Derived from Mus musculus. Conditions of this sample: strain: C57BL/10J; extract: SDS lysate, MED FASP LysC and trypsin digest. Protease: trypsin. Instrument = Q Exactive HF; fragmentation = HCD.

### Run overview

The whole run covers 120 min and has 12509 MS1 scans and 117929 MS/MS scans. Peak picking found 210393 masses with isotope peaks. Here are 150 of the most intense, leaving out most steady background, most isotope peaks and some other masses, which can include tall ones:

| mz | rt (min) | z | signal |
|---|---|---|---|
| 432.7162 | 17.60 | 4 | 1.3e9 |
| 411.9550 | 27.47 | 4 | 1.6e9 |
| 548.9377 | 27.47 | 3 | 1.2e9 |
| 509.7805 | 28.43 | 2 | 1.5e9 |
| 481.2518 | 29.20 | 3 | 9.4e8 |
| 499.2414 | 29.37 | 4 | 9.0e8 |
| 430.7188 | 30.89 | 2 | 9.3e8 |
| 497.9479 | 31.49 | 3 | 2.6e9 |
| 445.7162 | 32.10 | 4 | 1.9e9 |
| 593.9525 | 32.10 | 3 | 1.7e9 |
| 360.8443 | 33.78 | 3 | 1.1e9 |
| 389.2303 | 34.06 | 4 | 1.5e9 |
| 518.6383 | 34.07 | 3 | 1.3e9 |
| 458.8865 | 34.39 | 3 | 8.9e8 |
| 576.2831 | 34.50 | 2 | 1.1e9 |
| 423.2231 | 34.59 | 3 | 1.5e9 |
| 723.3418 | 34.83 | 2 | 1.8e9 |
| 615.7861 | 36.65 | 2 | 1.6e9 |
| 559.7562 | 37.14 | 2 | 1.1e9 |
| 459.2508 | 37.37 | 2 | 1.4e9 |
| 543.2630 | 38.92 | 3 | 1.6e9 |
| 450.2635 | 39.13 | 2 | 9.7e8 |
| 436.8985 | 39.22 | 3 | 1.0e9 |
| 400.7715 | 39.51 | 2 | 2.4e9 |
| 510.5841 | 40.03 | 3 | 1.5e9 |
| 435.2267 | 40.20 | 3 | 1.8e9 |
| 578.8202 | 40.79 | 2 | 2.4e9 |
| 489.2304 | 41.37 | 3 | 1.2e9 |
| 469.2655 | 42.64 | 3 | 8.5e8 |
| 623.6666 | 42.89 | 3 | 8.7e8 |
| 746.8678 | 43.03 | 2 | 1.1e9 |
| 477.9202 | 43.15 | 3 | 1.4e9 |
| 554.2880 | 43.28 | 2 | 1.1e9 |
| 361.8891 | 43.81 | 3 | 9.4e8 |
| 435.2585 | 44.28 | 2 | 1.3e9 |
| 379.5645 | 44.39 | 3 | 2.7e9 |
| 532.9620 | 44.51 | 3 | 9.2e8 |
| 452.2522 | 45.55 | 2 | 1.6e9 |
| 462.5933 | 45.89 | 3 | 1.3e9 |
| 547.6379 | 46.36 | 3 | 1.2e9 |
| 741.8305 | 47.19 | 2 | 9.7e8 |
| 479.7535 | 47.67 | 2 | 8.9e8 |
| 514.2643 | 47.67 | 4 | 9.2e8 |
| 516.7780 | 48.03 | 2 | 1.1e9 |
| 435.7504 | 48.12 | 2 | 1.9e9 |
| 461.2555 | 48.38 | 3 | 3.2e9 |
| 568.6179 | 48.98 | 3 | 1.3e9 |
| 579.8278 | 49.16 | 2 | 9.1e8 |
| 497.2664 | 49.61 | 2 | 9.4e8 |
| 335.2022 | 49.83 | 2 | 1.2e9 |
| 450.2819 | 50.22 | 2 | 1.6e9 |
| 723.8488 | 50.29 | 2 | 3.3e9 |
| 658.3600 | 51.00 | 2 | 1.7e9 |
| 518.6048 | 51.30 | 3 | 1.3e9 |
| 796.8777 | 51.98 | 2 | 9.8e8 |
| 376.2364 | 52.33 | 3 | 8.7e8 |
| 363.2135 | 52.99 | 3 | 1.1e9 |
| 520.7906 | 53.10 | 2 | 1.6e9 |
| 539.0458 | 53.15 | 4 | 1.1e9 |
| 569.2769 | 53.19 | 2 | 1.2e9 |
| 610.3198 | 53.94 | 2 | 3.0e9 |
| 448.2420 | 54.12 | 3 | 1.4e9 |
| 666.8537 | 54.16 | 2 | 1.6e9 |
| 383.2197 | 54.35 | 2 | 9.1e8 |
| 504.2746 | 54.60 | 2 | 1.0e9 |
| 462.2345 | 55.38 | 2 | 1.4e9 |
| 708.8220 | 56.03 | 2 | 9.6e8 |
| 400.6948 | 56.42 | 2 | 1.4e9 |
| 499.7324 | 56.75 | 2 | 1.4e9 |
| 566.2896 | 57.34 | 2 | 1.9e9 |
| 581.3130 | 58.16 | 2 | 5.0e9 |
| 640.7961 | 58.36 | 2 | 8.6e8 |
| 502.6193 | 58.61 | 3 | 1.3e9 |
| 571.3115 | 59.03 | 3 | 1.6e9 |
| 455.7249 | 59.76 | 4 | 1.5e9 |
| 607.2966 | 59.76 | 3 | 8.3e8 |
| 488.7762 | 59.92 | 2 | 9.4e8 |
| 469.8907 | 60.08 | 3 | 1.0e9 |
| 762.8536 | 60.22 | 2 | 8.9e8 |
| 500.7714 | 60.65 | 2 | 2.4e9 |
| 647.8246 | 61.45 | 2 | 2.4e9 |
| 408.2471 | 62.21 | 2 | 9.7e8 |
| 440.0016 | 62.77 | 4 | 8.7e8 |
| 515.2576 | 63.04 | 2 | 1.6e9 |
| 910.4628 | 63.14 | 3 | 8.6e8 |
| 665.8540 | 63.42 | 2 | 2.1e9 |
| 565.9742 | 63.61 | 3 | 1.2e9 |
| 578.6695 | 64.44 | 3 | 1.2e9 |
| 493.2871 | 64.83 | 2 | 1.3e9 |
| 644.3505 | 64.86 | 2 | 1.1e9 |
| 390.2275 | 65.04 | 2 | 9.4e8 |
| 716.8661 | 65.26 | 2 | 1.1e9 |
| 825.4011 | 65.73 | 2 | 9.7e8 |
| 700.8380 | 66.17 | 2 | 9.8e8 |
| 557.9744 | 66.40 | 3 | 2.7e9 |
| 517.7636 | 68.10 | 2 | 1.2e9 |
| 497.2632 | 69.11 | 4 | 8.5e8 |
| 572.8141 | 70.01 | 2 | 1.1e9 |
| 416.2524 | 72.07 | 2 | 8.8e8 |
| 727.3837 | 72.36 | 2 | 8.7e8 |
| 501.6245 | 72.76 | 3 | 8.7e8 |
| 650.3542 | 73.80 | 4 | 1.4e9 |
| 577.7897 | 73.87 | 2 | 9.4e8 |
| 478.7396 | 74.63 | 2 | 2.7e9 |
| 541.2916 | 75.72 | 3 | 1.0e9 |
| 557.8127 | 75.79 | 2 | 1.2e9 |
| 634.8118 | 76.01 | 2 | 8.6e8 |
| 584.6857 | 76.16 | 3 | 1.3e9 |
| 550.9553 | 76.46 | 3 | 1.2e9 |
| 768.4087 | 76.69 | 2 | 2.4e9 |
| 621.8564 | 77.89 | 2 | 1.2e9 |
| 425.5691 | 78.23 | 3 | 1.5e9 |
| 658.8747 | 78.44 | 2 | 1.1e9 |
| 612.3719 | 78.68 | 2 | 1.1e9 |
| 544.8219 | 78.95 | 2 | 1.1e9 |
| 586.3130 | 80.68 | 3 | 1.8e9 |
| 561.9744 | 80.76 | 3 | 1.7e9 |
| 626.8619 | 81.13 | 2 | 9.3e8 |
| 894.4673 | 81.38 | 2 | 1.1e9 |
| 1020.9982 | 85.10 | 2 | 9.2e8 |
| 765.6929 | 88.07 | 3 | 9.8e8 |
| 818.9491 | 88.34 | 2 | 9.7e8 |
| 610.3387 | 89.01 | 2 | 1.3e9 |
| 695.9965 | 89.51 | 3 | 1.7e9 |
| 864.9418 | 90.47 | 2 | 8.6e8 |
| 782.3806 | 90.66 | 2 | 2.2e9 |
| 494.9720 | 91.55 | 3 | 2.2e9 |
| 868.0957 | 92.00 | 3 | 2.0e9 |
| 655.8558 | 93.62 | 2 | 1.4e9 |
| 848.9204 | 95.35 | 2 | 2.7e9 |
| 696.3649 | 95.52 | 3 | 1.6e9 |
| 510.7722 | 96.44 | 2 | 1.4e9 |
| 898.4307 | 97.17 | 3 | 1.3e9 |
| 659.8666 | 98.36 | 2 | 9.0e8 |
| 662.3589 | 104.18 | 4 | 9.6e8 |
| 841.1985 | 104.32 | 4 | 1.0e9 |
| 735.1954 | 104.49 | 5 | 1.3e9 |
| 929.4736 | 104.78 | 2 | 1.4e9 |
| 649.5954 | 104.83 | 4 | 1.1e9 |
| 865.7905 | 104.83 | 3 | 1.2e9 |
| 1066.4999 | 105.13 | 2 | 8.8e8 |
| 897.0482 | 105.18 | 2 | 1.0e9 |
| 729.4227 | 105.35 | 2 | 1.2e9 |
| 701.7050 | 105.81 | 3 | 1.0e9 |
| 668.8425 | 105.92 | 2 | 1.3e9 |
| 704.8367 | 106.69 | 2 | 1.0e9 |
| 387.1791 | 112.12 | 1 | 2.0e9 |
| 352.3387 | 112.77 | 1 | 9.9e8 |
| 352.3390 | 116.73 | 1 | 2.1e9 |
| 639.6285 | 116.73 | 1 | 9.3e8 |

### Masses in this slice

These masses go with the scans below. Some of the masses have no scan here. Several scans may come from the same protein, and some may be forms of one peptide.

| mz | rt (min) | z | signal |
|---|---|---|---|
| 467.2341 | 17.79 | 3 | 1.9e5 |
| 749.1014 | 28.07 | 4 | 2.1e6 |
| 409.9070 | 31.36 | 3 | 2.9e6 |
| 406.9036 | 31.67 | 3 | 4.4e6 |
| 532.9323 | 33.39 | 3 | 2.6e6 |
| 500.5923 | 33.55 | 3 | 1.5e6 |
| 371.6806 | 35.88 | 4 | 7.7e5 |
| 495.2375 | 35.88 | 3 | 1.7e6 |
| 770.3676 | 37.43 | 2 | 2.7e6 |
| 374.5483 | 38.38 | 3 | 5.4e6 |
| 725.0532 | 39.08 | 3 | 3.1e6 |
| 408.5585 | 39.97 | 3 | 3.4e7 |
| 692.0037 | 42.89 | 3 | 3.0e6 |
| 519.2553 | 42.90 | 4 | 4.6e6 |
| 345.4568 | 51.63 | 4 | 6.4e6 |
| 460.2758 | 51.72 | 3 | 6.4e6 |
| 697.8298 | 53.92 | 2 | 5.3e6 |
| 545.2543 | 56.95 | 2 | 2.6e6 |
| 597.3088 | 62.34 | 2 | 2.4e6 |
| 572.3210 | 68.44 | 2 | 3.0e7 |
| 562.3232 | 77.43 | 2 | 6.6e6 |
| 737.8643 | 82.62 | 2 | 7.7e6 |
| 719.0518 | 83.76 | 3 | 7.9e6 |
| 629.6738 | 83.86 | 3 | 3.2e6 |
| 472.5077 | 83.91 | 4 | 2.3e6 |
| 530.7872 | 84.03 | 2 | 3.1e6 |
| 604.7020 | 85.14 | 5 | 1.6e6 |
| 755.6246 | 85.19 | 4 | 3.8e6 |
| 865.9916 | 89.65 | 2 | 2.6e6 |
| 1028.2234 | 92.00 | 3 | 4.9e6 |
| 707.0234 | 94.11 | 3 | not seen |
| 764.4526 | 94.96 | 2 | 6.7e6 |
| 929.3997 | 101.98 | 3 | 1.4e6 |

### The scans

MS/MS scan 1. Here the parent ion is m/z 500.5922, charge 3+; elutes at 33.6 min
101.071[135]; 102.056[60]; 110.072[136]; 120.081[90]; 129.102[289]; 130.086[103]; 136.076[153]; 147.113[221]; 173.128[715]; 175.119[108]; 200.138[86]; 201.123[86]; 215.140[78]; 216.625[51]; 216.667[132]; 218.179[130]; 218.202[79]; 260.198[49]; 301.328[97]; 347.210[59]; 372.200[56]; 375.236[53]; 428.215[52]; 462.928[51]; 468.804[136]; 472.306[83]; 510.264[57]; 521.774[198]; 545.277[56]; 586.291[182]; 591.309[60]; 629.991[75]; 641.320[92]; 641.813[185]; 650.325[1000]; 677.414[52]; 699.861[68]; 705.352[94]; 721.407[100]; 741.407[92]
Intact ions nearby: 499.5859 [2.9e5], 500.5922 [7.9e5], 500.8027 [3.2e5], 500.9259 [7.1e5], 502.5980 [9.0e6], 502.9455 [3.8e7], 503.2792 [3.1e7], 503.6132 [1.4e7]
Explained peaks: {"y1+ +R": 175.12, "y4+ +YTA": 510.26, "y9++": 521.77, "y10++ +E": 586.29, "y11++ +Q": 650.33, "y12++ +V": 699.86, "b2+ +TV": 201.12, "y11-H2O++": 641.32, "y11-NH3++": 641.81, "a2+": 173.13, "internal-VQEA": 428.22, "immonium Q": 101.07, "immonium E": 102.06, "immonium F": 120.08, "immonium Y": 136.08}
Top hit: TVQEARGTFYTAR
Confidence in the match: 0.99

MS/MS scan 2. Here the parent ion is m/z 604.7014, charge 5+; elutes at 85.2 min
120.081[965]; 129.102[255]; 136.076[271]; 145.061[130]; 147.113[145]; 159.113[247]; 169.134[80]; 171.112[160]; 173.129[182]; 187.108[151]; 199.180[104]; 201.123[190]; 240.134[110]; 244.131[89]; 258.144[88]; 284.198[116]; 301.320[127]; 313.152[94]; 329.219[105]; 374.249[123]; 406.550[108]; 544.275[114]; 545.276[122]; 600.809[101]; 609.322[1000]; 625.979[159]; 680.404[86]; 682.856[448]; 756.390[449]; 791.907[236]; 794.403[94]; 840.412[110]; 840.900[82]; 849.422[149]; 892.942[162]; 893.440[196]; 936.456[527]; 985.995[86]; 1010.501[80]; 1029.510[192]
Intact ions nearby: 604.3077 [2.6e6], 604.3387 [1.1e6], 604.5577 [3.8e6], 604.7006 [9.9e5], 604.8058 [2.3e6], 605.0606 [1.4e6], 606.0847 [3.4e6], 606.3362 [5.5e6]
Explained peaks: {"y1+ +K": 147.11, "y4+ +FSY": 544.28, "y20+++": 794.40, "b2+ +SG": 145.06, "y1-H2O+": 129.10, "y17-H2O++": 1010.50, "immonium F": 120.08, "immonium Y": 136.08, "y4+ isotope": 545.28}
Top hit: SGAQFFTLEGRHPDRSVLPDTYFSYK isolated at M+1
Confidence in the match: 0.55

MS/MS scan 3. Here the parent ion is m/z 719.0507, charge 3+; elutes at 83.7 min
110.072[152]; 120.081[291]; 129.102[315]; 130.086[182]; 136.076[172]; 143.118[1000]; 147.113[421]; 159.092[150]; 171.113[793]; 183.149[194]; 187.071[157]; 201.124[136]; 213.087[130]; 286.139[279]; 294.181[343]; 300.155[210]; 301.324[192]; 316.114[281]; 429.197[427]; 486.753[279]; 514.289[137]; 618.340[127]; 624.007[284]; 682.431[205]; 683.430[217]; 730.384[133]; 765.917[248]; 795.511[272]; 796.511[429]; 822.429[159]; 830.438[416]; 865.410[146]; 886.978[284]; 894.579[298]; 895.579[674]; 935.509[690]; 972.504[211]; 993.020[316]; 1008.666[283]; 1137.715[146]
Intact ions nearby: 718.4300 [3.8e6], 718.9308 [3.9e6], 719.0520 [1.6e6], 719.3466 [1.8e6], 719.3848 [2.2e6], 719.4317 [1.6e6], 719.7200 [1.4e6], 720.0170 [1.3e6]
Explained peaks: {"y1+ +K": 147.11, "y2+ +F": 294.18, "y7+": 822.43, "y13++": 765.92, "y14++ +E": 830.44, "y15++ +L": 886.98, "y16++ +P": 935.51, "y16+++": 624.01, "y17++ +D": 993.02, "b2+ +AV": 171.11, "b3+ +D": 286.14, "y1-H2O+": 129.10, "y1-NH3+": 130.09, "a2+": 143.12, "internal-VT": 201.12, "internal-DP": 213.09, "immonium F": 120.08}
Top hit: AVDPLEERVPVQNDVTVFK
Confidence in the match: 0.90
Likely interfering peptide: IGEEIVITAHILK (2+), giving b3+ 300.16, b4+ 429.20, y7+ 795.51, y8+ 894.58

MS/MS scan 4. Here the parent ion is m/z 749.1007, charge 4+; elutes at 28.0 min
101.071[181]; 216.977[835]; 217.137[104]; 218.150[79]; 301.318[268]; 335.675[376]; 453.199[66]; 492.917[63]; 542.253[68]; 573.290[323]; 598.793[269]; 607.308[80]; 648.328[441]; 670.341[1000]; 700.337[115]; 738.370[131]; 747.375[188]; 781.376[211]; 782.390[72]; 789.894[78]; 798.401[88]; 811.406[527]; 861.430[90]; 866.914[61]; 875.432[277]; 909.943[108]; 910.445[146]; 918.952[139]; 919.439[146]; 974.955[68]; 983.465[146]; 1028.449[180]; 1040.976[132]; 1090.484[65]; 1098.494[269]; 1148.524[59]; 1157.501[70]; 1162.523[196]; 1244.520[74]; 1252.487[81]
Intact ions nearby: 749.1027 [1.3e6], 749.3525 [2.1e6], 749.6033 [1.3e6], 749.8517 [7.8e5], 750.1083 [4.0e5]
Explained peaks: {"y2+ +AK": 218.15, "y5+ +PEE": 573.29, "y6+ +P": 670.34, "y6++": 335.68, "y7+ +Q": 798.40, "y9+ +DD": 1028.45, "y10+ +E": 1157.50, "y11+ +S": 1244.52, "b7+": 700.34, "b11++": 598.79, "b12++ +V": 648.33, "b14++ +PT": 747.38, "b15++ +Q": 811.41, "b16++ +Q": 875.43, "b17++ +S": 918.95, "b18++ +E": 983.47, "b19++ +D": 1040.98, "b20++ +D": 1098.49, "b21++ +Q": 1162.52, "y7-NH3+": 781.38, "y19-NH3++": 1090.48, "b14-H2O++": 738.37, "b16-NH3++": 866.91, "b17-H2O++": 909.94, "b17-NH3++": 910.45, "b18-NH3++": 974.96, "internal-PPEE": 453.20, "internal-PTQQS": 542.25, "immonium Q": 101.07}
Top hit: APSRSNSPENRVPTQQSEDDQPPEEAK
Confidence in the match: 0.99

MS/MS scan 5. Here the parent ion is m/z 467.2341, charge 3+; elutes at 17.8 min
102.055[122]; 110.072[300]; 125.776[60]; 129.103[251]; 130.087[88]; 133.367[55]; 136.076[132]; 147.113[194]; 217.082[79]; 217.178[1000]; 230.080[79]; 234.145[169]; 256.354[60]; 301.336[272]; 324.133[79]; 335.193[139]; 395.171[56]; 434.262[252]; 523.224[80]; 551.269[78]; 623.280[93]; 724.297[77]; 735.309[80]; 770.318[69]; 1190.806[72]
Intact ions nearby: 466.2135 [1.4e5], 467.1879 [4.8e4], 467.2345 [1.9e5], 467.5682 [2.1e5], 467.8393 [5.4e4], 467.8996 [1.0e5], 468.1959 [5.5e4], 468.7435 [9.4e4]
Explained peaks: {"y1+ +K": 147.11, "y2+ +S": 234.15, "y3+ +T": 335.19, "y4+ +V": 434.26, "b3+ +ADH": 324.13, "b4+ +A": 395.17, "b5+ +Q": 523.22, "b7+ +SN": 724.30, "y1-H2O+": 129.10, "y1-NH3+": 130.09, "immonium E": 102.06, "immonium H": 110.07}
Top hit: ADHAQSNEIVTSK
Confidence in the match: 0.98

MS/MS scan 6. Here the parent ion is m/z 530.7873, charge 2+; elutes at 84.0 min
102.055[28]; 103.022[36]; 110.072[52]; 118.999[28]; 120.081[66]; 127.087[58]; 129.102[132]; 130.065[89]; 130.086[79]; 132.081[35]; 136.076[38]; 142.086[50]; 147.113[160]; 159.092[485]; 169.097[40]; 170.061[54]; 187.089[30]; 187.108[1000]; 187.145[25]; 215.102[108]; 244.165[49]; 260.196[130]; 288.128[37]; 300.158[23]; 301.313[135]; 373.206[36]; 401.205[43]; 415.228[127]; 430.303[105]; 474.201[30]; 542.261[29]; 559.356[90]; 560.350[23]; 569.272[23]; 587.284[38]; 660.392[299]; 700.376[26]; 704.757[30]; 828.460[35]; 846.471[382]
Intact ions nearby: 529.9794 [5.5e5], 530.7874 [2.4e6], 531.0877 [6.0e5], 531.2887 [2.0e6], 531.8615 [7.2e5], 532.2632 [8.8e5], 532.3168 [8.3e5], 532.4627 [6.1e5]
Explained peaks: {"y1+ +K": 147.11, "y2+ +L": 260.20, "y4+ +GI": 430.30, "y6+ +TE": 660.39, "y7+ +W": 846.47, "b2+ +DV": 215.10, "y1-H2O+": 129.10, "y1-NH3+": 130.09, "y7-H2O+": 828.46, "y7-NH3++": 415.23, "a2+": 187.11, "internal-TEGI": 401.21, "internal-WTEG": 474.20, "immonium E": 102.06, "immonium W": 159.09}
Top hit: DVWTEGILK
Confidence in the match: 0.99

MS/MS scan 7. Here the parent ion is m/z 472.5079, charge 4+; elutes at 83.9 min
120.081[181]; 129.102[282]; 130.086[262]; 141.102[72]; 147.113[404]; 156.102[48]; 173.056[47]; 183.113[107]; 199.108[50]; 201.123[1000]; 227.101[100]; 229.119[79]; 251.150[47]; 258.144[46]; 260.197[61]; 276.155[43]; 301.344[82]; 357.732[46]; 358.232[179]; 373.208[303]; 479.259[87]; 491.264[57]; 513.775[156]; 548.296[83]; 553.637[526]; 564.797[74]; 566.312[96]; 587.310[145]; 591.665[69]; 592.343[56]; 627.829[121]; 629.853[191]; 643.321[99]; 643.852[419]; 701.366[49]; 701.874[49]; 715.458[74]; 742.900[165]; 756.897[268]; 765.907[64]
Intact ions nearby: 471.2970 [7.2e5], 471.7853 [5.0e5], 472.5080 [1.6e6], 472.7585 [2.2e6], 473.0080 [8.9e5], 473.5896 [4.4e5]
Explained peaks: {"y1+ +K": 147.11, "y2+ +E": 276.16, "y3+ +P": 373.21, "y9++": 566.31, "y14+++": 553.64, "b2+ +DL": 229.12, "b6+": 643.32, "b11++": 627.83, "b12++ +F": 701.37, "y1-H2O+": 129.10, "y1-NH3+": 130.09, "y2-H2O+": 258.14, "a2+": 201.12, "internal-PE-CO": 199.11, "internal-PE": 227.10, "immonium F": 120.08, "b12++ isotope": 701.87}
Top hit: DLSRGNINLRDFLPEK
Confidence in the match: 0.99

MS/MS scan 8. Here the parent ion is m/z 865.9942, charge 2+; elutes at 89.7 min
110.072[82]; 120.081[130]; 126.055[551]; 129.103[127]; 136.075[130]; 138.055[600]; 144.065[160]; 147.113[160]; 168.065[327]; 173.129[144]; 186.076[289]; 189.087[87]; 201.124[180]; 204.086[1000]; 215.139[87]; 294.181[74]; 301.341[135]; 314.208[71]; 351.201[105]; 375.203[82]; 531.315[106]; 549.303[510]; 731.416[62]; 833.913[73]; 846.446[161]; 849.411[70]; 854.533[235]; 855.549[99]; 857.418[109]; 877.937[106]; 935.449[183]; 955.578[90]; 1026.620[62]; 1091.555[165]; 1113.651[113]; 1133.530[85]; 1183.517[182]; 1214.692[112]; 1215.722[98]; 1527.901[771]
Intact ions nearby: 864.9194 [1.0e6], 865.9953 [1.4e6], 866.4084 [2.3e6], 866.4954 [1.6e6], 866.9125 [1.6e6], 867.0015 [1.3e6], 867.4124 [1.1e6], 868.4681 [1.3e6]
Explained peaks: {"y1+ +K": 147.11, "y5+": 531.32, "y8+ +PLI": 854.53, "y9+ +T": 955.58, "y10+ +A": 1026.62, "y11+ +S": 1113.65, "y12+ +T": 1214.69, "b2+ +SI": 201.12, "b3+ +I": 314.21, "y1-H2O+": 129.10, "a2+": 173.13, "oxonium HexNAc fragment": 138.06, "oxonium HexNAc fragment": 144.07, "oxonium HexNAc-2H2O": 168.07, "oxonium HexNAc-H2O": 186.08, "oxonium HexNAc": 204.09, "Y0+": 1527.90, "internal-TS": 189.09, "internal-IT": 215.14}
Top hit: SIITSATPLISSPLK with O-linked sugar of composition HexNAc1 (+203.079 Da) (unlocalised)
Confidence in the match: 0.90

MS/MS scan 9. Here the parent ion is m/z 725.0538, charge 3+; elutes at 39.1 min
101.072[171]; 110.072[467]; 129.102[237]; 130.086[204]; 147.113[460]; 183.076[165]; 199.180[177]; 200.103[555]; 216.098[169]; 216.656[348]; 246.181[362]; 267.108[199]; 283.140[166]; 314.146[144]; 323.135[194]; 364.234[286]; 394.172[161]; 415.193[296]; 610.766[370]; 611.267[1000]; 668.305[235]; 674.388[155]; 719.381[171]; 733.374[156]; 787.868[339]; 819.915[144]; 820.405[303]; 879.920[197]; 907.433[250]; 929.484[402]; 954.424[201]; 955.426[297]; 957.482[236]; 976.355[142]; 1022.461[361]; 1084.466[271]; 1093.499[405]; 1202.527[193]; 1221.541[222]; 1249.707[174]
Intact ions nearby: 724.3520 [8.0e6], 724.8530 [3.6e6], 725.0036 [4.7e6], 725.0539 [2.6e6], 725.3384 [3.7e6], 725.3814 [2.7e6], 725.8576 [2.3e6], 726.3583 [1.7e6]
Explained peaks: {"y1+ +K": 147.11, "b16++": 819.92, "b18++ +FQ": 957.48, "y1-H2O+": 129.10, "y1-NH3+": 130.09, "prec-NH3+++": 719.38, "immonium Q": 101.07}
Top hit: RTVVAQSRGQEGPQSGFQLK
Confidence in the match: 0.60
Likely interfering peptide: AQNTPSPGQAQADSSSLEQEK (3+), giving b2+ 200.10, b3+ 314.15, b4+ 415.19, y6+ 733.37, y7+ 820.41, y8+ 907.43, y9+ 1022.46, y10+ 1093.50

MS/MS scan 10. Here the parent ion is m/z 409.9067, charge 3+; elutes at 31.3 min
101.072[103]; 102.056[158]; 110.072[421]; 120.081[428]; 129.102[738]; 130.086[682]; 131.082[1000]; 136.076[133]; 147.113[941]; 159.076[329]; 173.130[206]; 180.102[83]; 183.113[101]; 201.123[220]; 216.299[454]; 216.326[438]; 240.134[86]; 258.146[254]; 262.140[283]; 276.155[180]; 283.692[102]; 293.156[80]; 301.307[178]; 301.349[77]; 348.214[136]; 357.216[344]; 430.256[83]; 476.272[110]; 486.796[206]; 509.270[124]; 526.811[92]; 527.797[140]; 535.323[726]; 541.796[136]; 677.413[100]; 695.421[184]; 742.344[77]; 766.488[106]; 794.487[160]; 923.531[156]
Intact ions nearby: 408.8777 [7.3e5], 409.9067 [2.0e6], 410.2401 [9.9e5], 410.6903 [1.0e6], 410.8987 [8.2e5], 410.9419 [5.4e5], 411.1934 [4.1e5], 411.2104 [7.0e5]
Explained peaks: {"y1+ +K": 147.11, "y2+ +E": 276.16, "y4+ +TV": 476.27, "y7++ +RQV": 430.26, "y8++ +L": 486.80, "y9++ +P": 535.32, "b2+ +SA": 159.08, "y1-H2O+": 129.10, "y1-NH3+": 130.09, "y2-H2O+": 258.15, "y3-H2O+": 357.22, "y9-NH3++": 526.81, "a2+": 131.08, "internal-VT-CO": 173.13, "internal-VT-H2O": 183.11, "internal-VT": 201.12, "internal-PLRQVT": 695.42, "immonium Q": 101.07, "immonium E": 102.06}
Top hit: SAPLRQVTVEK
Confidence in the match: 0.98

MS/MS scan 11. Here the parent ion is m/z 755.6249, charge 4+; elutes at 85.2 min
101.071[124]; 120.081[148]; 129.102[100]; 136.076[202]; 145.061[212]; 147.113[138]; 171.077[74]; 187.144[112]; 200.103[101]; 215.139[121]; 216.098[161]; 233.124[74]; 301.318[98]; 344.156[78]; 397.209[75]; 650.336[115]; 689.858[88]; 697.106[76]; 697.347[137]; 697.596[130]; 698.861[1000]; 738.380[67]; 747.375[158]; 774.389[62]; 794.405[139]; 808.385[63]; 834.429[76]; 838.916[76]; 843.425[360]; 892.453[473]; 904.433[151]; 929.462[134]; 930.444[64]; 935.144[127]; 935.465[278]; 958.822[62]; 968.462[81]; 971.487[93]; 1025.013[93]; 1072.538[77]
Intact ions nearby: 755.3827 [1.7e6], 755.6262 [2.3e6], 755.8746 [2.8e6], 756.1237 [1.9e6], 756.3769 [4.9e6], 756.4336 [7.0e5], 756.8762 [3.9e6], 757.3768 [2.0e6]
Explained peaks: {"y1+ +K": 147.11, "y3+ +SY": 397.21, "y6+ +TYF": 808.39, "y12++": 738.38, "y20+++": 794.41, "y21+++ +F": 843.43, "y22+++ +F": 892.45, "y23+++ +Q": 935.14, "y24+++ +A": 958.82, "b2+ +SG": 145.06, "b3+ +A": 216.10, "b4+ +Q": 344.16, "y1-H2O+": 129.10, "y15-NH3++": 904.43, "b8-H2O+": 834.43, "internal-TL-CO": 187.14, "internal-AQ": 200.10, "internal-TL": 215.14, "immonium Q": 101.07, "immonium F": 120.08, "immonium Y": 136.08}
Top hit: SGAQFFTLEGRHPDRSVLPDTYFSYK isolated at M+1
Confidence in the match: 0.90

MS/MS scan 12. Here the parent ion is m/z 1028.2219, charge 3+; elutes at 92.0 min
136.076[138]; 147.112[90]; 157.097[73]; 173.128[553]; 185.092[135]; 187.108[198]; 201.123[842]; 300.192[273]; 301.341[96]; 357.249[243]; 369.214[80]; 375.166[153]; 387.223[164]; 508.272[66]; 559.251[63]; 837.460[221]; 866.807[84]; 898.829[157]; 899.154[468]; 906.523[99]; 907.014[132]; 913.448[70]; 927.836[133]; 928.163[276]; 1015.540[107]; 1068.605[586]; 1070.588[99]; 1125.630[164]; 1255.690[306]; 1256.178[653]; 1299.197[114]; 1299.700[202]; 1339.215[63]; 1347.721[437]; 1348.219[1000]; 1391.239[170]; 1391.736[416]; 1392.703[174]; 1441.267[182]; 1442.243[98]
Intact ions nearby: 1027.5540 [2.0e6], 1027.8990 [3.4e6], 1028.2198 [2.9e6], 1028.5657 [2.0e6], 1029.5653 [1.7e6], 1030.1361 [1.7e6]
Explained peaks: {"y1+ +K": 147.11, "y3+ +PI": 357.25, "y18++": 906.52, "y21++ +PQV": 1068.61, "y24++ +PYN[+0.9840]": 1256.18, "y25++ +S": 1299.70, "y26++ +P": 1348.22, "y27++ +S": 1391.74, "y27+++": 928.16, "y28++ +V": 1441.27, "b2+ +TV": 201.12, "b3+ +V": 300.19, "b4+ +S": 387.22, "y26-H2O++": 1339.22, "b4-H2O+": 369.21, "a2+": 173.13, "internal-SP-CO": 157.10, "internal-SP": 185.09, "internal-VS": 187.11, "immonium Y": 136.08}
Top hit: TVVSPSPYN[+0.9840]PQVASGTLGRVPTITEATPIK isolated at M+1
Confidence in the match: 0.85
Other candidates: TVVSPSPYNPQVASGTLGRVPTITEATPIK isolated at M+2 (0.05)

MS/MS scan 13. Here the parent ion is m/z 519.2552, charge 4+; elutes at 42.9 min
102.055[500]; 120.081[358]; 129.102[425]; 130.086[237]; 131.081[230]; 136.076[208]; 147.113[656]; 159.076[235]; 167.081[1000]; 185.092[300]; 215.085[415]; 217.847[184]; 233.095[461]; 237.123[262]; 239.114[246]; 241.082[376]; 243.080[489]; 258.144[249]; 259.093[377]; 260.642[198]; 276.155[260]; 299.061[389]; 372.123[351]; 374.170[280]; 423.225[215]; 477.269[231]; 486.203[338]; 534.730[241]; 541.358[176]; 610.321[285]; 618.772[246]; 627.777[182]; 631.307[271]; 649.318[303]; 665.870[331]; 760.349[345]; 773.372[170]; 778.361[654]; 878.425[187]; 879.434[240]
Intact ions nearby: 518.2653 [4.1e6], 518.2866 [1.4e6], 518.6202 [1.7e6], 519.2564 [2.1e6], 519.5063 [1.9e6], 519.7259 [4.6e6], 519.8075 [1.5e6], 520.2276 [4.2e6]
Explained peaks: {"y1+ +K": 147.11, "y5+": 610.32, "b2+ +TH": 239.11, "b9++": 486.20, "b10++ +P": 534.73, "b12++ +VS": 627.78, "y1-H2O+": 129.10, "y1-NH3+": 130.09, "y2-NH3+": 258.14, "b12-H2O++": 618.77, "immonium E": 102.06, "immonium Y": 136.08}
Top hit: THGCGRTEEPVSPLTAYQK
Confidence in the match: 0.90

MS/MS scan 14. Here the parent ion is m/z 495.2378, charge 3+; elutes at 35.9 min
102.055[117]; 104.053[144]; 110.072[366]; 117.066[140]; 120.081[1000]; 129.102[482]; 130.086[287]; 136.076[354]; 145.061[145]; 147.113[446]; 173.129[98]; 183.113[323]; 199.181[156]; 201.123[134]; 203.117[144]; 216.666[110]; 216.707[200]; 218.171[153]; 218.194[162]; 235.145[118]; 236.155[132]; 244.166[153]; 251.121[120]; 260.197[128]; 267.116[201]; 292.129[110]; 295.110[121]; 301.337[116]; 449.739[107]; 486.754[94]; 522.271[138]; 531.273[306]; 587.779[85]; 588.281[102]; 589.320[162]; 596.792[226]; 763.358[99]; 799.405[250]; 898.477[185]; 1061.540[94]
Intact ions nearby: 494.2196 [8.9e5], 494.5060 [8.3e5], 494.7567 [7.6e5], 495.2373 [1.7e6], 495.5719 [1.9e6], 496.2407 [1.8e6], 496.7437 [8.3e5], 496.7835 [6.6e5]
Explained peaks: {"y1+ +K": 147.11, "y6+": 799.41, "y7+ +V": 898.48, "y7++": 449.74, "y8+ +Y": 1061.54, "y8++": 531.27, "y9++ +M": 596.79, "b2+ +SG": 145.06, "b3+ +F": 292.13, "y1-H2O+": 129.10, "y1-NH3+": 130.09, "y8-H2O++": 522.27, "y9-NH3++": 588.28, "a2+": 117.07, "internal-VT-CO": 173.13, "internal-VT-H2O": 183.11, "internal-VT": 201.12, "internal-MY-CO": 267.12, "internal-MY": 295.11, "immonium E": 102.06, "immonium M": 104.05, "immonium H": 110.07, "immonium F": 120.08, "immonium Y": 136.08}
Top hit: SGFMYVTEREHK
Confidence in the match: 0.99

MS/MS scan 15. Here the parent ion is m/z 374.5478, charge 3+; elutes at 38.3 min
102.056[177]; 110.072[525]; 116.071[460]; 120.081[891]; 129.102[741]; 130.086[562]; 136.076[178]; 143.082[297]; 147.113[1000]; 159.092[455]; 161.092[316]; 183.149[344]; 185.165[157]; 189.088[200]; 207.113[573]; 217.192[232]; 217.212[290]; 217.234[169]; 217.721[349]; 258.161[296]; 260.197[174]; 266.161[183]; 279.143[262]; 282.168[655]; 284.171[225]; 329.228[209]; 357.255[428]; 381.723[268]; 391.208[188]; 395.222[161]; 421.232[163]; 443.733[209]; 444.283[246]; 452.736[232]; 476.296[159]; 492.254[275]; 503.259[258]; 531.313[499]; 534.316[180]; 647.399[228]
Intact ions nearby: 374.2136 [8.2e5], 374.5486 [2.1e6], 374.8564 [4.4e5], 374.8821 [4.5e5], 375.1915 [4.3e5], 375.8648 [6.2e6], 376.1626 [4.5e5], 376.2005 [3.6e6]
Explained peaks: {"y1+ +K": 147.11, "y2+ +I": 260.20, "y3+ +P": 357.26, "y4+ +S": 444.28, "y5+ +S": 531.31, "y5++": 266.16, "b3+ +SFR": 391.21, "b4+ +T": 492.25, "y1-H2O+": 129.10, "y1-NH3+": 130.09, "a2+": 207.11, "immonium F": 120.08}
Top hit: SFRTVSSPIK
Confidence in the match: 0.99

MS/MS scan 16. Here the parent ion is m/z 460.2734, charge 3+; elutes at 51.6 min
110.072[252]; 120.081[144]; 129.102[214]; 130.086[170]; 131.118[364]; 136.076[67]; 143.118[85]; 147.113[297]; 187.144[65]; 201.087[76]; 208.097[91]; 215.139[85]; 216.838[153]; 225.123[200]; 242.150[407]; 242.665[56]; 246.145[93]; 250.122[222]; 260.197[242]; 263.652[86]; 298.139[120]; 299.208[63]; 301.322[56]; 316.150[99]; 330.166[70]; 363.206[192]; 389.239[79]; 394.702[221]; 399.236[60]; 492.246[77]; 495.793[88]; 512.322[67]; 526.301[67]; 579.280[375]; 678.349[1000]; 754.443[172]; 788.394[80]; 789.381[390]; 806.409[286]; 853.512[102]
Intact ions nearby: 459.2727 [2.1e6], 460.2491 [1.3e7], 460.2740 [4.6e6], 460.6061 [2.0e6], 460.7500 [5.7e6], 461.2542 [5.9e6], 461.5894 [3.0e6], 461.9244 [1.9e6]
Explained peaks: {"y1+ +K": 147.11, "y3+ +IE": 389.24, "y4+ +H": 526.30, "y4++": 263.65, "b3+ +LER": 399.24, "b4+ +I": 512.32, "b6+ +IE": 754.44, "b7+ +V": 853.51, "b8++ +H": 495.79, "y1-H2O+": 129.10, "y1-NH3+": 130.09, "b2-H2O+": 225.12, "a2+": 215.14, "immonium H": 110.07}
Top hit: LERIIEVHIEK
Confidence in the match: 0.98

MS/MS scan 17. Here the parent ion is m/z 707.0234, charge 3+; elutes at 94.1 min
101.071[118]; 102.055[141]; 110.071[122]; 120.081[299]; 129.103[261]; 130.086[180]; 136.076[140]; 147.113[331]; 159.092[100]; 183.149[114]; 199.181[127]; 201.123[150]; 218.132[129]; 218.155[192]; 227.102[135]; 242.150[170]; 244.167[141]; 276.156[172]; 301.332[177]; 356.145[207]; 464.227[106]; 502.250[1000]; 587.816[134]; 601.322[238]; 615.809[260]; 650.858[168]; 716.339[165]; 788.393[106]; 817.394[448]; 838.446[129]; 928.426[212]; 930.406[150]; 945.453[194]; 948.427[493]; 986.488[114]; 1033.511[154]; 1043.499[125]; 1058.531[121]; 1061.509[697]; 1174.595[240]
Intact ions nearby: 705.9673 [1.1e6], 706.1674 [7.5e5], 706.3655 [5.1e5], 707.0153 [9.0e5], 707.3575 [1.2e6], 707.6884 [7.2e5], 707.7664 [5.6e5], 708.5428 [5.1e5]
Explained peaks: {"y1+ +K": 147.11, "y2+ +E": 276.16, "y4+ +PE": 502.25, "y5+ +V": 601.32, "y6+ +D": 716.34, "y7+ +T": 817.39, "y8+ +Q": 945.45, "y9+ +L": 1058.53, "b8+": 948.43, "b9+ +I": 1061.51, "b10+ +L": 1174.60, "y1-H2O+": 129.10, "y1-NH3+": 130.09, "y8-NH3+": 928.43, "y8-H2O++": 464.23, "y17-H2O++": 986.49, "b9-H2O+": 1043.50, "a1+": 102.06, "a9+": 1033.51, "internal-PE": 227.10, "internal-LQ": 242.15, "internal-PEE": 356.15, "immonium Q": 101.07}
Top hit: EDLMRMTAILQTDVPEEK
Confidence in the match: 0.90

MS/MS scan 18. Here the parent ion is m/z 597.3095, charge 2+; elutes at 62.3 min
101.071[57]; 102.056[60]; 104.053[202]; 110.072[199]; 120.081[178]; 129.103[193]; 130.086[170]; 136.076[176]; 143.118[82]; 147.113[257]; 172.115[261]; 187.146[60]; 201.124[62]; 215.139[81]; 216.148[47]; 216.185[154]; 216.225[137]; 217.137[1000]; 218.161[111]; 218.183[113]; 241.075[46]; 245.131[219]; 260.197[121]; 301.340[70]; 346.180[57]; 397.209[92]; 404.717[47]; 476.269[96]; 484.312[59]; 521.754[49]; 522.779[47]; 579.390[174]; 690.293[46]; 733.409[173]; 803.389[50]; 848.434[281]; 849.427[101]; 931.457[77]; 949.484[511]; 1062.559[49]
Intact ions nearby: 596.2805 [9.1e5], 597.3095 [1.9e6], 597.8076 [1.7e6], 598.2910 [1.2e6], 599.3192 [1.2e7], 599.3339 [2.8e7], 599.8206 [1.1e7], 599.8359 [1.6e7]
Explained peaks: {"y1+ +K": 147.11, "y2+ +I": 260.20, "y4+ +SE": 476.27, "y7+ +GSL": 733.41, "y8+ +N[+0.9840]": 848.43, "y9+ +T": 949.48, "y10+ +L": 1062.56, "b2+ +ML": 245.13, "b3+ +T": 346.18, "y1-H2O+": 129.10, "y1-NH3+": 130.09, "y10-H2O++": 522.78, "a2+": 217.14, "internal-LT-CO": 187.15, "internal-SL": 201.12, "internal-LT": 215.14, "immonium E": 102.06, "immonium M": 104.05}
Top hit: MLTN[+0.9840]GSLSEIK
Confidence in the match: 0.99

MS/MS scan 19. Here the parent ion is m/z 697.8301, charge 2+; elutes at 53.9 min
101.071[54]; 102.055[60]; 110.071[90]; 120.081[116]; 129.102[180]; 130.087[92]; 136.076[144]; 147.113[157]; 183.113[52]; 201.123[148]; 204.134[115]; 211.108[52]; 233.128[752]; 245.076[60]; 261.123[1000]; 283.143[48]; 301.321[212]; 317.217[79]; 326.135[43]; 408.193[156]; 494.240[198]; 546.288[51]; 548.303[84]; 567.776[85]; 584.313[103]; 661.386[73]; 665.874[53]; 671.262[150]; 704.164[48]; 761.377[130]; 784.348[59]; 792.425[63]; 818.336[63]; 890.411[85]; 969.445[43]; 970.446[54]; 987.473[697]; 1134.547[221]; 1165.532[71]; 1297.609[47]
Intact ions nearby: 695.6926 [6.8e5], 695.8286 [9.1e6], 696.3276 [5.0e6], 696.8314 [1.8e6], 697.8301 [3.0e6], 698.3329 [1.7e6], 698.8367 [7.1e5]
Explained peaks: {"y1+ +K": 147.11, "y2+ +G": 204.13, "y3+ +I": 317.22, "y5+ +ND": 546.29, "y7+ +SQ": 761.38, "y8+ +E": 890.41, "y9+ +P": 987.47, "y9++": 494.24, "y10+ +F": 1134.55, "y10++": 567.78, "y11+ +Y": 1297.61, "b2+ +PY": 261.12, "b3+ +F": 408.19, "y1-H2O+": 129.10, "y1-NH3+": 130.09, "y9-NH3+": 970.45, "a2+": 233.13, "internal-PESQND": 671.26, "immonium Q": 101.07, "immonium E": 102.06, "immonium F": 120.08, "immonium Y": 136.08}
Top hit: PYFPESQNDIGK
Confidence in the match: 0.99

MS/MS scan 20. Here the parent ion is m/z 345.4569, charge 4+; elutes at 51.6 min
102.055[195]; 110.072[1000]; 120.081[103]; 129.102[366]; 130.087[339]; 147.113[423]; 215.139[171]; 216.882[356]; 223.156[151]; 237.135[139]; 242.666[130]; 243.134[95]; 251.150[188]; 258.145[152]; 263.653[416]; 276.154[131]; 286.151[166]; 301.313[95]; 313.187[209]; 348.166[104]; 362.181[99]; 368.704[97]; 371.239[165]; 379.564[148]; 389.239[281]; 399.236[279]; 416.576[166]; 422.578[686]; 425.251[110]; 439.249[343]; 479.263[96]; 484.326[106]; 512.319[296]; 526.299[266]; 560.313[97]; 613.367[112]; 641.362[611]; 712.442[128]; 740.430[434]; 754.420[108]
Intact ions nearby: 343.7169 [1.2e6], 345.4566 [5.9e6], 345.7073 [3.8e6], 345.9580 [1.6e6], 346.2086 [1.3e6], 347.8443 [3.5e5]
The same neutral mass as scan 16, in a different charge state and at about the same time. Recurring here: scan 16's b3+, b4+, y1+, y3+, y4+ and y4++.
Explained peaks: {"y1+ +K": 147.11, "y2+ +E": 276.15, "y3+ +I": 389.24, "y4+ +H": 526.30, "y4++": 263.65, "y5++ +V": 313.19, "y9+++": 379.56, "y10+++ +E": 422.58, "b2+ +LE": 243.13, "b3+ +R": 399.24, "b4+ +I": 512.32, "y1-H2O+": 129.10, "y1-NH3+": 130.09, "y2-H2O+": 258.15, "y6-H2O++": 368.70, "a2+": 215.14, "a3+": 371.24, "a4+": 484.33, "internal-HI-CO": 223.16, "internal-VH": 237.14, "internal-HI": 251.15, "internal-ER": 286.15, "internal-IEVH": 479.26, "immonium E": 102.06, "immonium H": 110.07}
Top hit: LERIIEVHIEK
Confidence in the match: 0.99

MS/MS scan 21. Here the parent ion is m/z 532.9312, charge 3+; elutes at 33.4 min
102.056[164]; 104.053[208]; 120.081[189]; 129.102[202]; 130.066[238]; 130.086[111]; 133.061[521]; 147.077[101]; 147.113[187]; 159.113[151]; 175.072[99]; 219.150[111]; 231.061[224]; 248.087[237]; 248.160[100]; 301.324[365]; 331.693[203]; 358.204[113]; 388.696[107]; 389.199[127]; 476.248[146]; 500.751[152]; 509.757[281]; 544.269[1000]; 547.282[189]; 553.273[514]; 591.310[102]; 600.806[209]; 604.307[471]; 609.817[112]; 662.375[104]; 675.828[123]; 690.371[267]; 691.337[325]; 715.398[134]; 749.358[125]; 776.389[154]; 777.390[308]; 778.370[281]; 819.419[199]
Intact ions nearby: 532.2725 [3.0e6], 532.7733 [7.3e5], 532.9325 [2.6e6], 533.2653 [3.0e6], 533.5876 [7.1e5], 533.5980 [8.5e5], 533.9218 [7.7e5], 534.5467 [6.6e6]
Explained peaks: {"y1+ +K": 147.11, "y2+ +T": 248.16, "y4+ +NN": 476.25, "y5+ +A": 547.28, "y6+ +G": 604.31, "y7+ +S": 691.34, "y8+ +S": 778.37, "y12++": 675.83, "y13++ +F": 749.36, "b5+": 690.37, "b6+ +E": 819.42, "y1-H2O+": 129.10, "y1-NH3+": 130.09, "a2+": 219.15, "a5+": 662.38, "immonium E": 102.06, "immonium F": 120.08}
Top hit: VFRTWESSGANNTK
Confidence in the match: 0.99

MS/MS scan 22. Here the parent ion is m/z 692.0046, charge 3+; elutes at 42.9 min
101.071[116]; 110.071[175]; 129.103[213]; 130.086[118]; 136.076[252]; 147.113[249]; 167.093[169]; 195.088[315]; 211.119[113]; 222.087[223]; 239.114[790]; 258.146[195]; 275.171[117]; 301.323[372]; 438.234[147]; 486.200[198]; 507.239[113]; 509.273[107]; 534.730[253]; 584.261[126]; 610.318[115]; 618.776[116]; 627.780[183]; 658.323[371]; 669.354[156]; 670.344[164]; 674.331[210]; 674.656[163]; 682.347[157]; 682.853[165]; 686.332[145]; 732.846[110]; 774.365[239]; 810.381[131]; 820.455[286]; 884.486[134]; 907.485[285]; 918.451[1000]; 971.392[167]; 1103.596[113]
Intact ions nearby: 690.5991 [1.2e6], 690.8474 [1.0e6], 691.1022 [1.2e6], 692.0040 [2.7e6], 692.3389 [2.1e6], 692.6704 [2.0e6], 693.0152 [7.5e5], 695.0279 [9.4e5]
The same neutral mass as scan 13, in a different charge state and at about the same time. Recurring here: scan 13's b2+, b9++, b10++, b12++, y1+ and y5+.
Explained peaks: {"y1+ +K": 147.11, "y2+ +Q": 275.17, "y3+ +Y": 438.23, "y4+ +A": 509.27, "y5+ +T": 610.32, "y7+ +PL": 820.46, "y8+ +S": 907.49, "y10+ +PV": 1103.60, "y17++": 918.45, "y18+++ +H": 658.32, "b2+ +TH": 239.11, "b9+": 971.39, "b9++": 486.20, "b10++ +P": 534.73, "b11++ +V": 584.26, "b12++ +S": 627.78, "b14++ +PL": 732.85, "y1-H2O+": 129.10, "y1-NH3+": 130.09, "y2-NH3+": 258.15, "b12-H2O++": 618.78, "b15-H2O++": 774.37, "b16-NH3++": 810.38, "a2+": 211.12, "prec-NH3+++": 686.33, "internal-HG-CO": 167.09, "internal-HG": 195.09, "immonium Q": 101.07, "immonium H": 110.07, "immonium Y": 136.08}
Top hit: THGCGRTEEPVSPLTAYQK
Confidence in the match: 0.99

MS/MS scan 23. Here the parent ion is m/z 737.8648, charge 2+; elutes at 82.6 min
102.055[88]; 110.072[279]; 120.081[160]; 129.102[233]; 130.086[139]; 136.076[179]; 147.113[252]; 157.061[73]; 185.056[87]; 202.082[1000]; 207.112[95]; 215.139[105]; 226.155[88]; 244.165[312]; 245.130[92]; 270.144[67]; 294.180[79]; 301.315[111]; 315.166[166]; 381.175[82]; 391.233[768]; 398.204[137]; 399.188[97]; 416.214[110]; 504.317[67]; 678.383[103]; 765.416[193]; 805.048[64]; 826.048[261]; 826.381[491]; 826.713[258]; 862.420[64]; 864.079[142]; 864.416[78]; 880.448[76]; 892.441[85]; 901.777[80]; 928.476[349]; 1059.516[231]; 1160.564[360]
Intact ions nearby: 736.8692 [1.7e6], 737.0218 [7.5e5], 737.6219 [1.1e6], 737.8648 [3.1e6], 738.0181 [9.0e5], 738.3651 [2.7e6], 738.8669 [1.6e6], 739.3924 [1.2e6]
Explained peaks: {"y1+ +K": 147.11, "y2+ +F": 294.18, "y3+ +P": 391.23, "y4+ +L": 504.32, "y6+ +SS": 678.38, "y7+ +S": 765.42, "y8+ +Y": 928.48, "y9+ +M": 1059.52, "y10+ +T": 1160.56, "b2+ +SN": 202.08, "b3+ +I": 315.17, "b4+ +T": 416.21, "y1-H2O+": 129.10, "y1-NH3+": 130.09, "b2-NH3+": 185.06, "b4-H2O+": 398.20, "b4-NH3+": 399.19, "internal-IT": 215.14, "internal-PF": 245.13, "immonium F": 120.08, "immonium Y": 136.08}
Top hit: SNITMYSSSLPFK
Confidence in the match: 0.99

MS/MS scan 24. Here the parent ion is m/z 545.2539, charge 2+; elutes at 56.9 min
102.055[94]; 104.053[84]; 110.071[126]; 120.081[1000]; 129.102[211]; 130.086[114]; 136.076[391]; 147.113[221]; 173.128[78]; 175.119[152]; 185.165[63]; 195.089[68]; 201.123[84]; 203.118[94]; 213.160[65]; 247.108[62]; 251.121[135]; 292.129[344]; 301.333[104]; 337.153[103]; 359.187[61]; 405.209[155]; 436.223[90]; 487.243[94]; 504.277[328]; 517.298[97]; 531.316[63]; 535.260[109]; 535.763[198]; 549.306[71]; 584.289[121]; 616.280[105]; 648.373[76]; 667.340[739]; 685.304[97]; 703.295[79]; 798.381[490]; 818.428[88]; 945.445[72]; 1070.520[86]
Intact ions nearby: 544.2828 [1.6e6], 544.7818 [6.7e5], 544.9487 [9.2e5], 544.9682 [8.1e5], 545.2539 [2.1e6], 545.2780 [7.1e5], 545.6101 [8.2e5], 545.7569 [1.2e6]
Compared with scan 14, the neutral mass is about 394.20 Da lighter. The peaks in common include that scan's b3+. Moved by the same mass: scan 14's y6+ to 405.21 (y3+ here), y7+ to 504.28 (y4+ here), y8+ to 667.34 (y5+ here).
Explained peaks: {"y1+ +R": 175.12, "y3+ +TE": 405.21, "y4+ +V": 504.28, "y5+ +Y": 667.34, "y6+ +M": 798.38, "y7+ +F": 945.45, "b3+ +SGF": 292.13, "b6+ +MYV": 685.30, "internal-VT-CO": 173.13, "internal-VT": 201.12, "immonium E": 102.06, "immonium M": 104.05, "immonium F": 120.08, "immonium Y": 136.08}
Top hit: SGFMYVTER
Confidence in the match: 0.99

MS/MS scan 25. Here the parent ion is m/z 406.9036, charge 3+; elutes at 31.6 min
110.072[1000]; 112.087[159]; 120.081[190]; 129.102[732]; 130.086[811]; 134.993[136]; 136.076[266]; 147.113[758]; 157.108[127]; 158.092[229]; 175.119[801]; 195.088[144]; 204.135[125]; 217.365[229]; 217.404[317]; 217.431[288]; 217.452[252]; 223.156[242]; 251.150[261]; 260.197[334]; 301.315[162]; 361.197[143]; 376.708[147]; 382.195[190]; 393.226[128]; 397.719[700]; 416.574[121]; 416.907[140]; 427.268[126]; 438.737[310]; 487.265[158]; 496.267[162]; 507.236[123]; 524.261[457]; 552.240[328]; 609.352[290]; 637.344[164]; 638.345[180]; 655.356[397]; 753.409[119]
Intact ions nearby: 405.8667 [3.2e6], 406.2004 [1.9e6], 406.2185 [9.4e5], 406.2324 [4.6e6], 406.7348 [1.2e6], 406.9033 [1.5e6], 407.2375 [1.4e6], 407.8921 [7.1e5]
Explained peaks: {"y1+ +K": 147.11, "y8++": 427.27, "b2+ +HL": 251.15, "b7++": 382.20, "b8++ +I": 438.74, "b9++ +P": 487.27, "y1-H2O+": 129.10, "y1-NH3+": 130.09, "a2+": 223.16, "immonium H": 110.07, "immonium R-NH3": 112.09}
Top hit: HLDGPSRIPVK
Confidence in the match: 0.99

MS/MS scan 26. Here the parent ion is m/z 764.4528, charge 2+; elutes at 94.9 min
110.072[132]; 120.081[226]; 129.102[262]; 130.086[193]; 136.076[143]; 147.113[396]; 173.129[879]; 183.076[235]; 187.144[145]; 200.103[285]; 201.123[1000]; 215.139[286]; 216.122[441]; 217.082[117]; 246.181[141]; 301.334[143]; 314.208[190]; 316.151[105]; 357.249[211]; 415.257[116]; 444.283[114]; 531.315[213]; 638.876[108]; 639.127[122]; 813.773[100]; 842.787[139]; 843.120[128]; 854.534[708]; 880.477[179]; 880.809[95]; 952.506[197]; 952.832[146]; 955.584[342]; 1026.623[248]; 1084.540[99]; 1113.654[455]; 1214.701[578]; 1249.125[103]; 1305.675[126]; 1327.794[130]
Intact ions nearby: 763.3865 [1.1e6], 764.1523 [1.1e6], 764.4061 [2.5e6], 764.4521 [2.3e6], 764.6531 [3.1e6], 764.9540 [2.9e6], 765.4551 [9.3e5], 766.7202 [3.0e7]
Explained peaks: {"y1+ +K": 147.11, "y3+ +PL": 357.25, "y4+ +S": 444.28, "y5+ +S": 531.32, "y8+ +PLI": 854.53, "y9+ +T": 955.58, "y10+ +A": 1026.62, "y11+ +S": 1113.65, "y12+ +T": 1214.70, "y13+ +I": 1327.79, "b2+ +SI": 201.12, "b3+ +I": 314.21, "b4+ +T": 415.26, "y1-H2O+": 129.10, "y1-NH3+": 130.09, "a2+": 173.13, "internal-IT-CO": 187.14, "internal-IT": 215.14}
Top hit: SIITSATPLISSPLK
Confidence in the match: 0.99

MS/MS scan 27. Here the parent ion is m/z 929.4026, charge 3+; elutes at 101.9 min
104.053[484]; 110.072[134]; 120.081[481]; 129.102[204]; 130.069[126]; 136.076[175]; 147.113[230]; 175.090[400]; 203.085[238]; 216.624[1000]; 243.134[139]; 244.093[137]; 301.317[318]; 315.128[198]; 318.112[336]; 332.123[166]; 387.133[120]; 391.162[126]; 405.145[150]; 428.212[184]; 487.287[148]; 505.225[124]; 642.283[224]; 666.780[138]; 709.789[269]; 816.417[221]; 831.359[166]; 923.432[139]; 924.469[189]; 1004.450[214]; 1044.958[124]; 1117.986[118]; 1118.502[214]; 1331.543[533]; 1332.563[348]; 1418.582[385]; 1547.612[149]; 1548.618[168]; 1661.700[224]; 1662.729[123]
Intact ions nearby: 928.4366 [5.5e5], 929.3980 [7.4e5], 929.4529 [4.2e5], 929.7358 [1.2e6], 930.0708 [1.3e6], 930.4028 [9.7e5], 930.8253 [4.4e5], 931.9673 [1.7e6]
Explained peaks: {"y1+ +K": 147.11, "y4+ +DQD": 505.23, "y5+ +H": 642.28, "y8+ +FSQ": 1004.45, "y11+ +PDD": 1331.54, "y12+ +S": 1418.58, "y12++": 709.79, "y13+ +E": 1547.61, "y20++": 1117.99, "b2+ +MA": 203.09, "b3+ +D": 318.11, "b4+ +S": 405.15, "y1-H2O+": 129.10, "b4-H2O+": 387.13, "a2+": 175.09, "internal-LE": 243.13, "internal-DQ": 244.09, "internal-GADA": 315.13, "internal-FGAD": 391.16, "immonium M": 104.05, "immonium H": 110.07, "immonium F": 120.08, "y13+ isotope": 1548.62}
Top hit: MADSFFGADAILESPDDFSQHDQDK
Confidence in the match: 0.90

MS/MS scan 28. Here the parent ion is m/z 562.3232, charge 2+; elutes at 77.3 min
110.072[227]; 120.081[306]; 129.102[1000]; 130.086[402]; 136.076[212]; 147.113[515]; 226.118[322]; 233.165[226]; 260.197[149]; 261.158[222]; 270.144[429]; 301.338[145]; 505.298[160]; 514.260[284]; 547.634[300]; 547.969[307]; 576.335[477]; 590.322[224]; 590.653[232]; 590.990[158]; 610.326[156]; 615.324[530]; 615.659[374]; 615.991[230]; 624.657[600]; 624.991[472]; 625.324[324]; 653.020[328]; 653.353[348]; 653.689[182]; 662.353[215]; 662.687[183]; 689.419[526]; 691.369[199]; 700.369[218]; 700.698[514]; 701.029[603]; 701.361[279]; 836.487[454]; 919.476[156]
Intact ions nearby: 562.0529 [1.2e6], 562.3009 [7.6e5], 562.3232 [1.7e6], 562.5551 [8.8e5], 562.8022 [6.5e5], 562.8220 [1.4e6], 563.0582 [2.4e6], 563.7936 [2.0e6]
Explained peaks: {"y1+ +K": 147.11, "y2+ +L": 260.20, "y5+ +SSA": 505.30, "y6+ +A": 576.34, "y7+ +L": 689.42, "y8+ +F": 836.49, "y1-H2O+": 129.10, "y1-NH3+": 130.09, "b3-H2O+": 270.14, "immonium F": 120.08}
Top hit: SSLFLASSALK
Confidence in the match: 0.99

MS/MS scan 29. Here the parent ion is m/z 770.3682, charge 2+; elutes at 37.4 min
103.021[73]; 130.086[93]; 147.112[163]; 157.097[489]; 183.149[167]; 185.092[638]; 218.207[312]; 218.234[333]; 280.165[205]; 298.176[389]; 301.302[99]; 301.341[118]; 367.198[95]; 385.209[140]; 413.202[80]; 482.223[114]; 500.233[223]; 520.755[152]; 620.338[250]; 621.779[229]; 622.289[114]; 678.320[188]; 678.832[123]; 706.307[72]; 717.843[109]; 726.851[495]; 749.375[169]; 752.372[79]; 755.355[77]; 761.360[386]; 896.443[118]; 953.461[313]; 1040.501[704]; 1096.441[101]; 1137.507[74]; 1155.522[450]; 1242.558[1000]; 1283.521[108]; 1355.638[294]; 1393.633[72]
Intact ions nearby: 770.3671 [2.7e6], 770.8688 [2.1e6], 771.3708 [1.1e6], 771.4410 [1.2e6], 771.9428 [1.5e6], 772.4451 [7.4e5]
Explained peaks: {"y1+ +K": 147.11, "y5+": 620.34, "y6+ +E": 749.38, "y7+ +F": 896.44, "y8+ +G": 953.46, "y9+ +S": 1040.50, "y9++": 520.76, "y10+ +D": 1155.52, "y11+ +S": 1242.56, "y11++": 621.78, "y12+ +L": 1355.64, "y12++": 678.32, "y13++ +P": 726.85, "b2+ +SP": 185.09, "b3+ +L": 298.18, "b4+ +S": 385.21, "b5+ +D": 500.23, "b13+": 1393.63, "y1-NH3+": 130.09, "y10-H2O+": 1137.51, "y13-H2O++": 717.84, "b3-H2O+": 280.17, "b4-H2O+": 367.20, "b5-H2O+": 482.22, "a2+": 157.10, "prec-H2O++": 761.36, "internal-PLSD": 413.20}
Top hit: SPLSDSGFETRSEK
Confidence in the match: 0.99

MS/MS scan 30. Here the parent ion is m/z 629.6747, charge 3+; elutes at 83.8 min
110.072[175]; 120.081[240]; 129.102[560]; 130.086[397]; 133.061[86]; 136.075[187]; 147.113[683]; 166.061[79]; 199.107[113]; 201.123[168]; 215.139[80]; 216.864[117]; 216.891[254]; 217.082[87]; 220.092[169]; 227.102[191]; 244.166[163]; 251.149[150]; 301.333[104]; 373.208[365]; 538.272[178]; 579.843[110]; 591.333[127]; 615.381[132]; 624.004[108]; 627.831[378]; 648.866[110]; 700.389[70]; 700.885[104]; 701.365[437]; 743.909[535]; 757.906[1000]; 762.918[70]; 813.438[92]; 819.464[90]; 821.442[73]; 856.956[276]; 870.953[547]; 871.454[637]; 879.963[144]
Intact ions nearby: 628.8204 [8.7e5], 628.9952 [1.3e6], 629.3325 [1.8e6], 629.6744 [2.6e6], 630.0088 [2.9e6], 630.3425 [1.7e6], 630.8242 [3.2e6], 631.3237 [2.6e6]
Same neutral mass as scan 7, in a different charge state and at about the same time. Recurring here: scan 7's b11++, b12++, y1+ and y3+.
Explained peaks: {"y1+ +K": 147.11, "y3+ +PE": 373.21, "y15+++": 591.33, "b11++": 627.83, "b12++ +F": 701.37, "b13++ +L": 757.91, "b15++ +PE": 870.95, "y1-H2O+": 129.10, "y1-NH3+": 130.09, "y14-NH3++": 821.44, "a2+": 201.12, "prec-NH3+++": 624.00, "internal-PE-CO": 199.11, "internal-PE": 227.10, "immonium F": 120.08, "b15++ isotope": 871.45}
Top hit: DLSRGNINLRDFLPEK
Confidence in the match: 0.90

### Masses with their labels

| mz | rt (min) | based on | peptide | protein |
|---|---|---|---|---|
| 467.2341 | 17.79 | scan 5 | ADHAQSNEIVTSK | Ank3 |
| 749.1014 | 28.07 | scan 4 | APSRSNSPENRVPTQQSEDDQPPEEAK | Ank3 |
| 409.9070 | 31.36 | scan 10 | SAPLRQVTVEK | Ank3 |
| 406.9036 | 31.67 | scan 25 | HLDGPSRIPVK | Ank3 |
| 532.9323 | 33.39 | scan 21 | VFRTWESSGANNTK | Ank3 |
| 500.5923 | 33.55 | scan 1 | TVQEARGTFYTAR | Ank3 |
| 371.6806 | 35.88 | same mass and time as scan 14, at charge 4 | SGFMYVTEREHK | Ank3 |
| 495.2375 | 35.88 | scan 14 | SGFMYVTEREHK | Ank3 |
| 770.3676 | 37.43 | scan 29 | SPLSDSGFETRSEK | Ank3 |
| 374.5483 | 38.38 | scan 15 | SFRTVSSPIK | Ank3 |
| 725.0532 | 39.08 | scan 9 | RTVVAQSRGQEGPQSGFQLK (uncertain) | Ank3, if the peptide is right |
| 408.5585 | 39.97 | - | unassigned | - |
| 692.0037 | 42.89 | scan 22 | THGCGRTEEPVSPLTAYQK | Ank3 |
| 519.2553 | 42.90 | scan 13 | THGCGRTEEPVSPLTAYQK | Ank3 |
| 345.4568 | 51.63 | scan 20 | LERIIEVHIEK | Ank3 |
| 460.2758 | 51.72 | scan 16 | LERIIEVHIEK | Ank3 |
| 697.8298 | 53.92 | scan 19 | PYFPESQNDIGK | Ank3 |
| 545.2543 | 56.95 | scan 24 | SGFMYVTER | Ank3 |
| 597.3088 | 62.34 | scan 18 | MLTN[+0.9840]GSLSEIK | Ank3 |
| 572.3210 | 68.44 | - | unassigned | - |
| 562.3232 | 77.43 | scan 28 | SSLFLASSALK | Ank3 |
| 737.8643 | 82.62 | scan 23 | SNITMYSSSLPFK | Ank3 |
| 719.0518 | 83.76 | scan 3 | AVDPLEERVPVQNDVTVFK | Ank3 |
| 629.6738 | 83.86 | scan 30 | DLSRGNINLRDFLPEK | Ank3 |
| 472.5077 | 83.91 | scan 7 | DLSRGNINLRDFLPEK | Ank3 |
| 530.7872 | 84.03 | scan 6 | DVWTEGILK | Ank3 |
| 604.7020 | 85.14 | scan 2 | SGAQFFTLEGRHPDRSVLPDTYFSYK isolated at M+1 (uncertain) | Ank3, if the peptide is right |
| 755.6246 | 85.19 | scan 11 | SGAQFFTLEGRHPDRSVLPDTYFSYK isolated at M+1 | Ank3 |
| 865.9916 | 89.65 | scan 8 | SIITSATPLISSPLK with O-linked sugar of composition HexNAc1 (+203.079 Da); the site is not settled | Ank3 |
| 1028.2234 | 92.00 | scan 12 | TVVSPSPYN[+0.9840]PQVASGTLGRVPTITEATPIK isolated at M+1 | Ank3 |
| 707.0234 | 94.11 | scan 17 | EDLMRMTAILQTDVPEEK | Ank3 |
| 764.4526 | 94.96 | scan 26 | SIITSATPLISSPLK | Ank3 |
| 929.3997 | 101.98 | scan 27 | MADSFFGADAILESPDDFSQHDQDK | Ank3 |

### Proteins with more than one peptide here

- Scans 1, 3, 4, 5, 6, 7, 8, 10, 11, 12, 13, 14, 15, 16, 17, 18, 19, 20, 21, 22, 23, 24, 25, 26, 27, 28, 29 and 30: 24 peptides of 480-kDa ankyrinG (Ank3, W6PPR4). These scans cover residues 1572-1611, 1648-1675, 1877-1887, 1909-1926, 2088-2126, 2316-2326, 2354-2369, 2656-2682, 2730-2740, 2761-2792, 2840-2853, 2885-2907, 3104-3116, 3194-3204, 3416-3424, 3471-3496, 4221-4232 and 4243-4261 of its 4332 residues. Scans 2 and 9 may belong here too.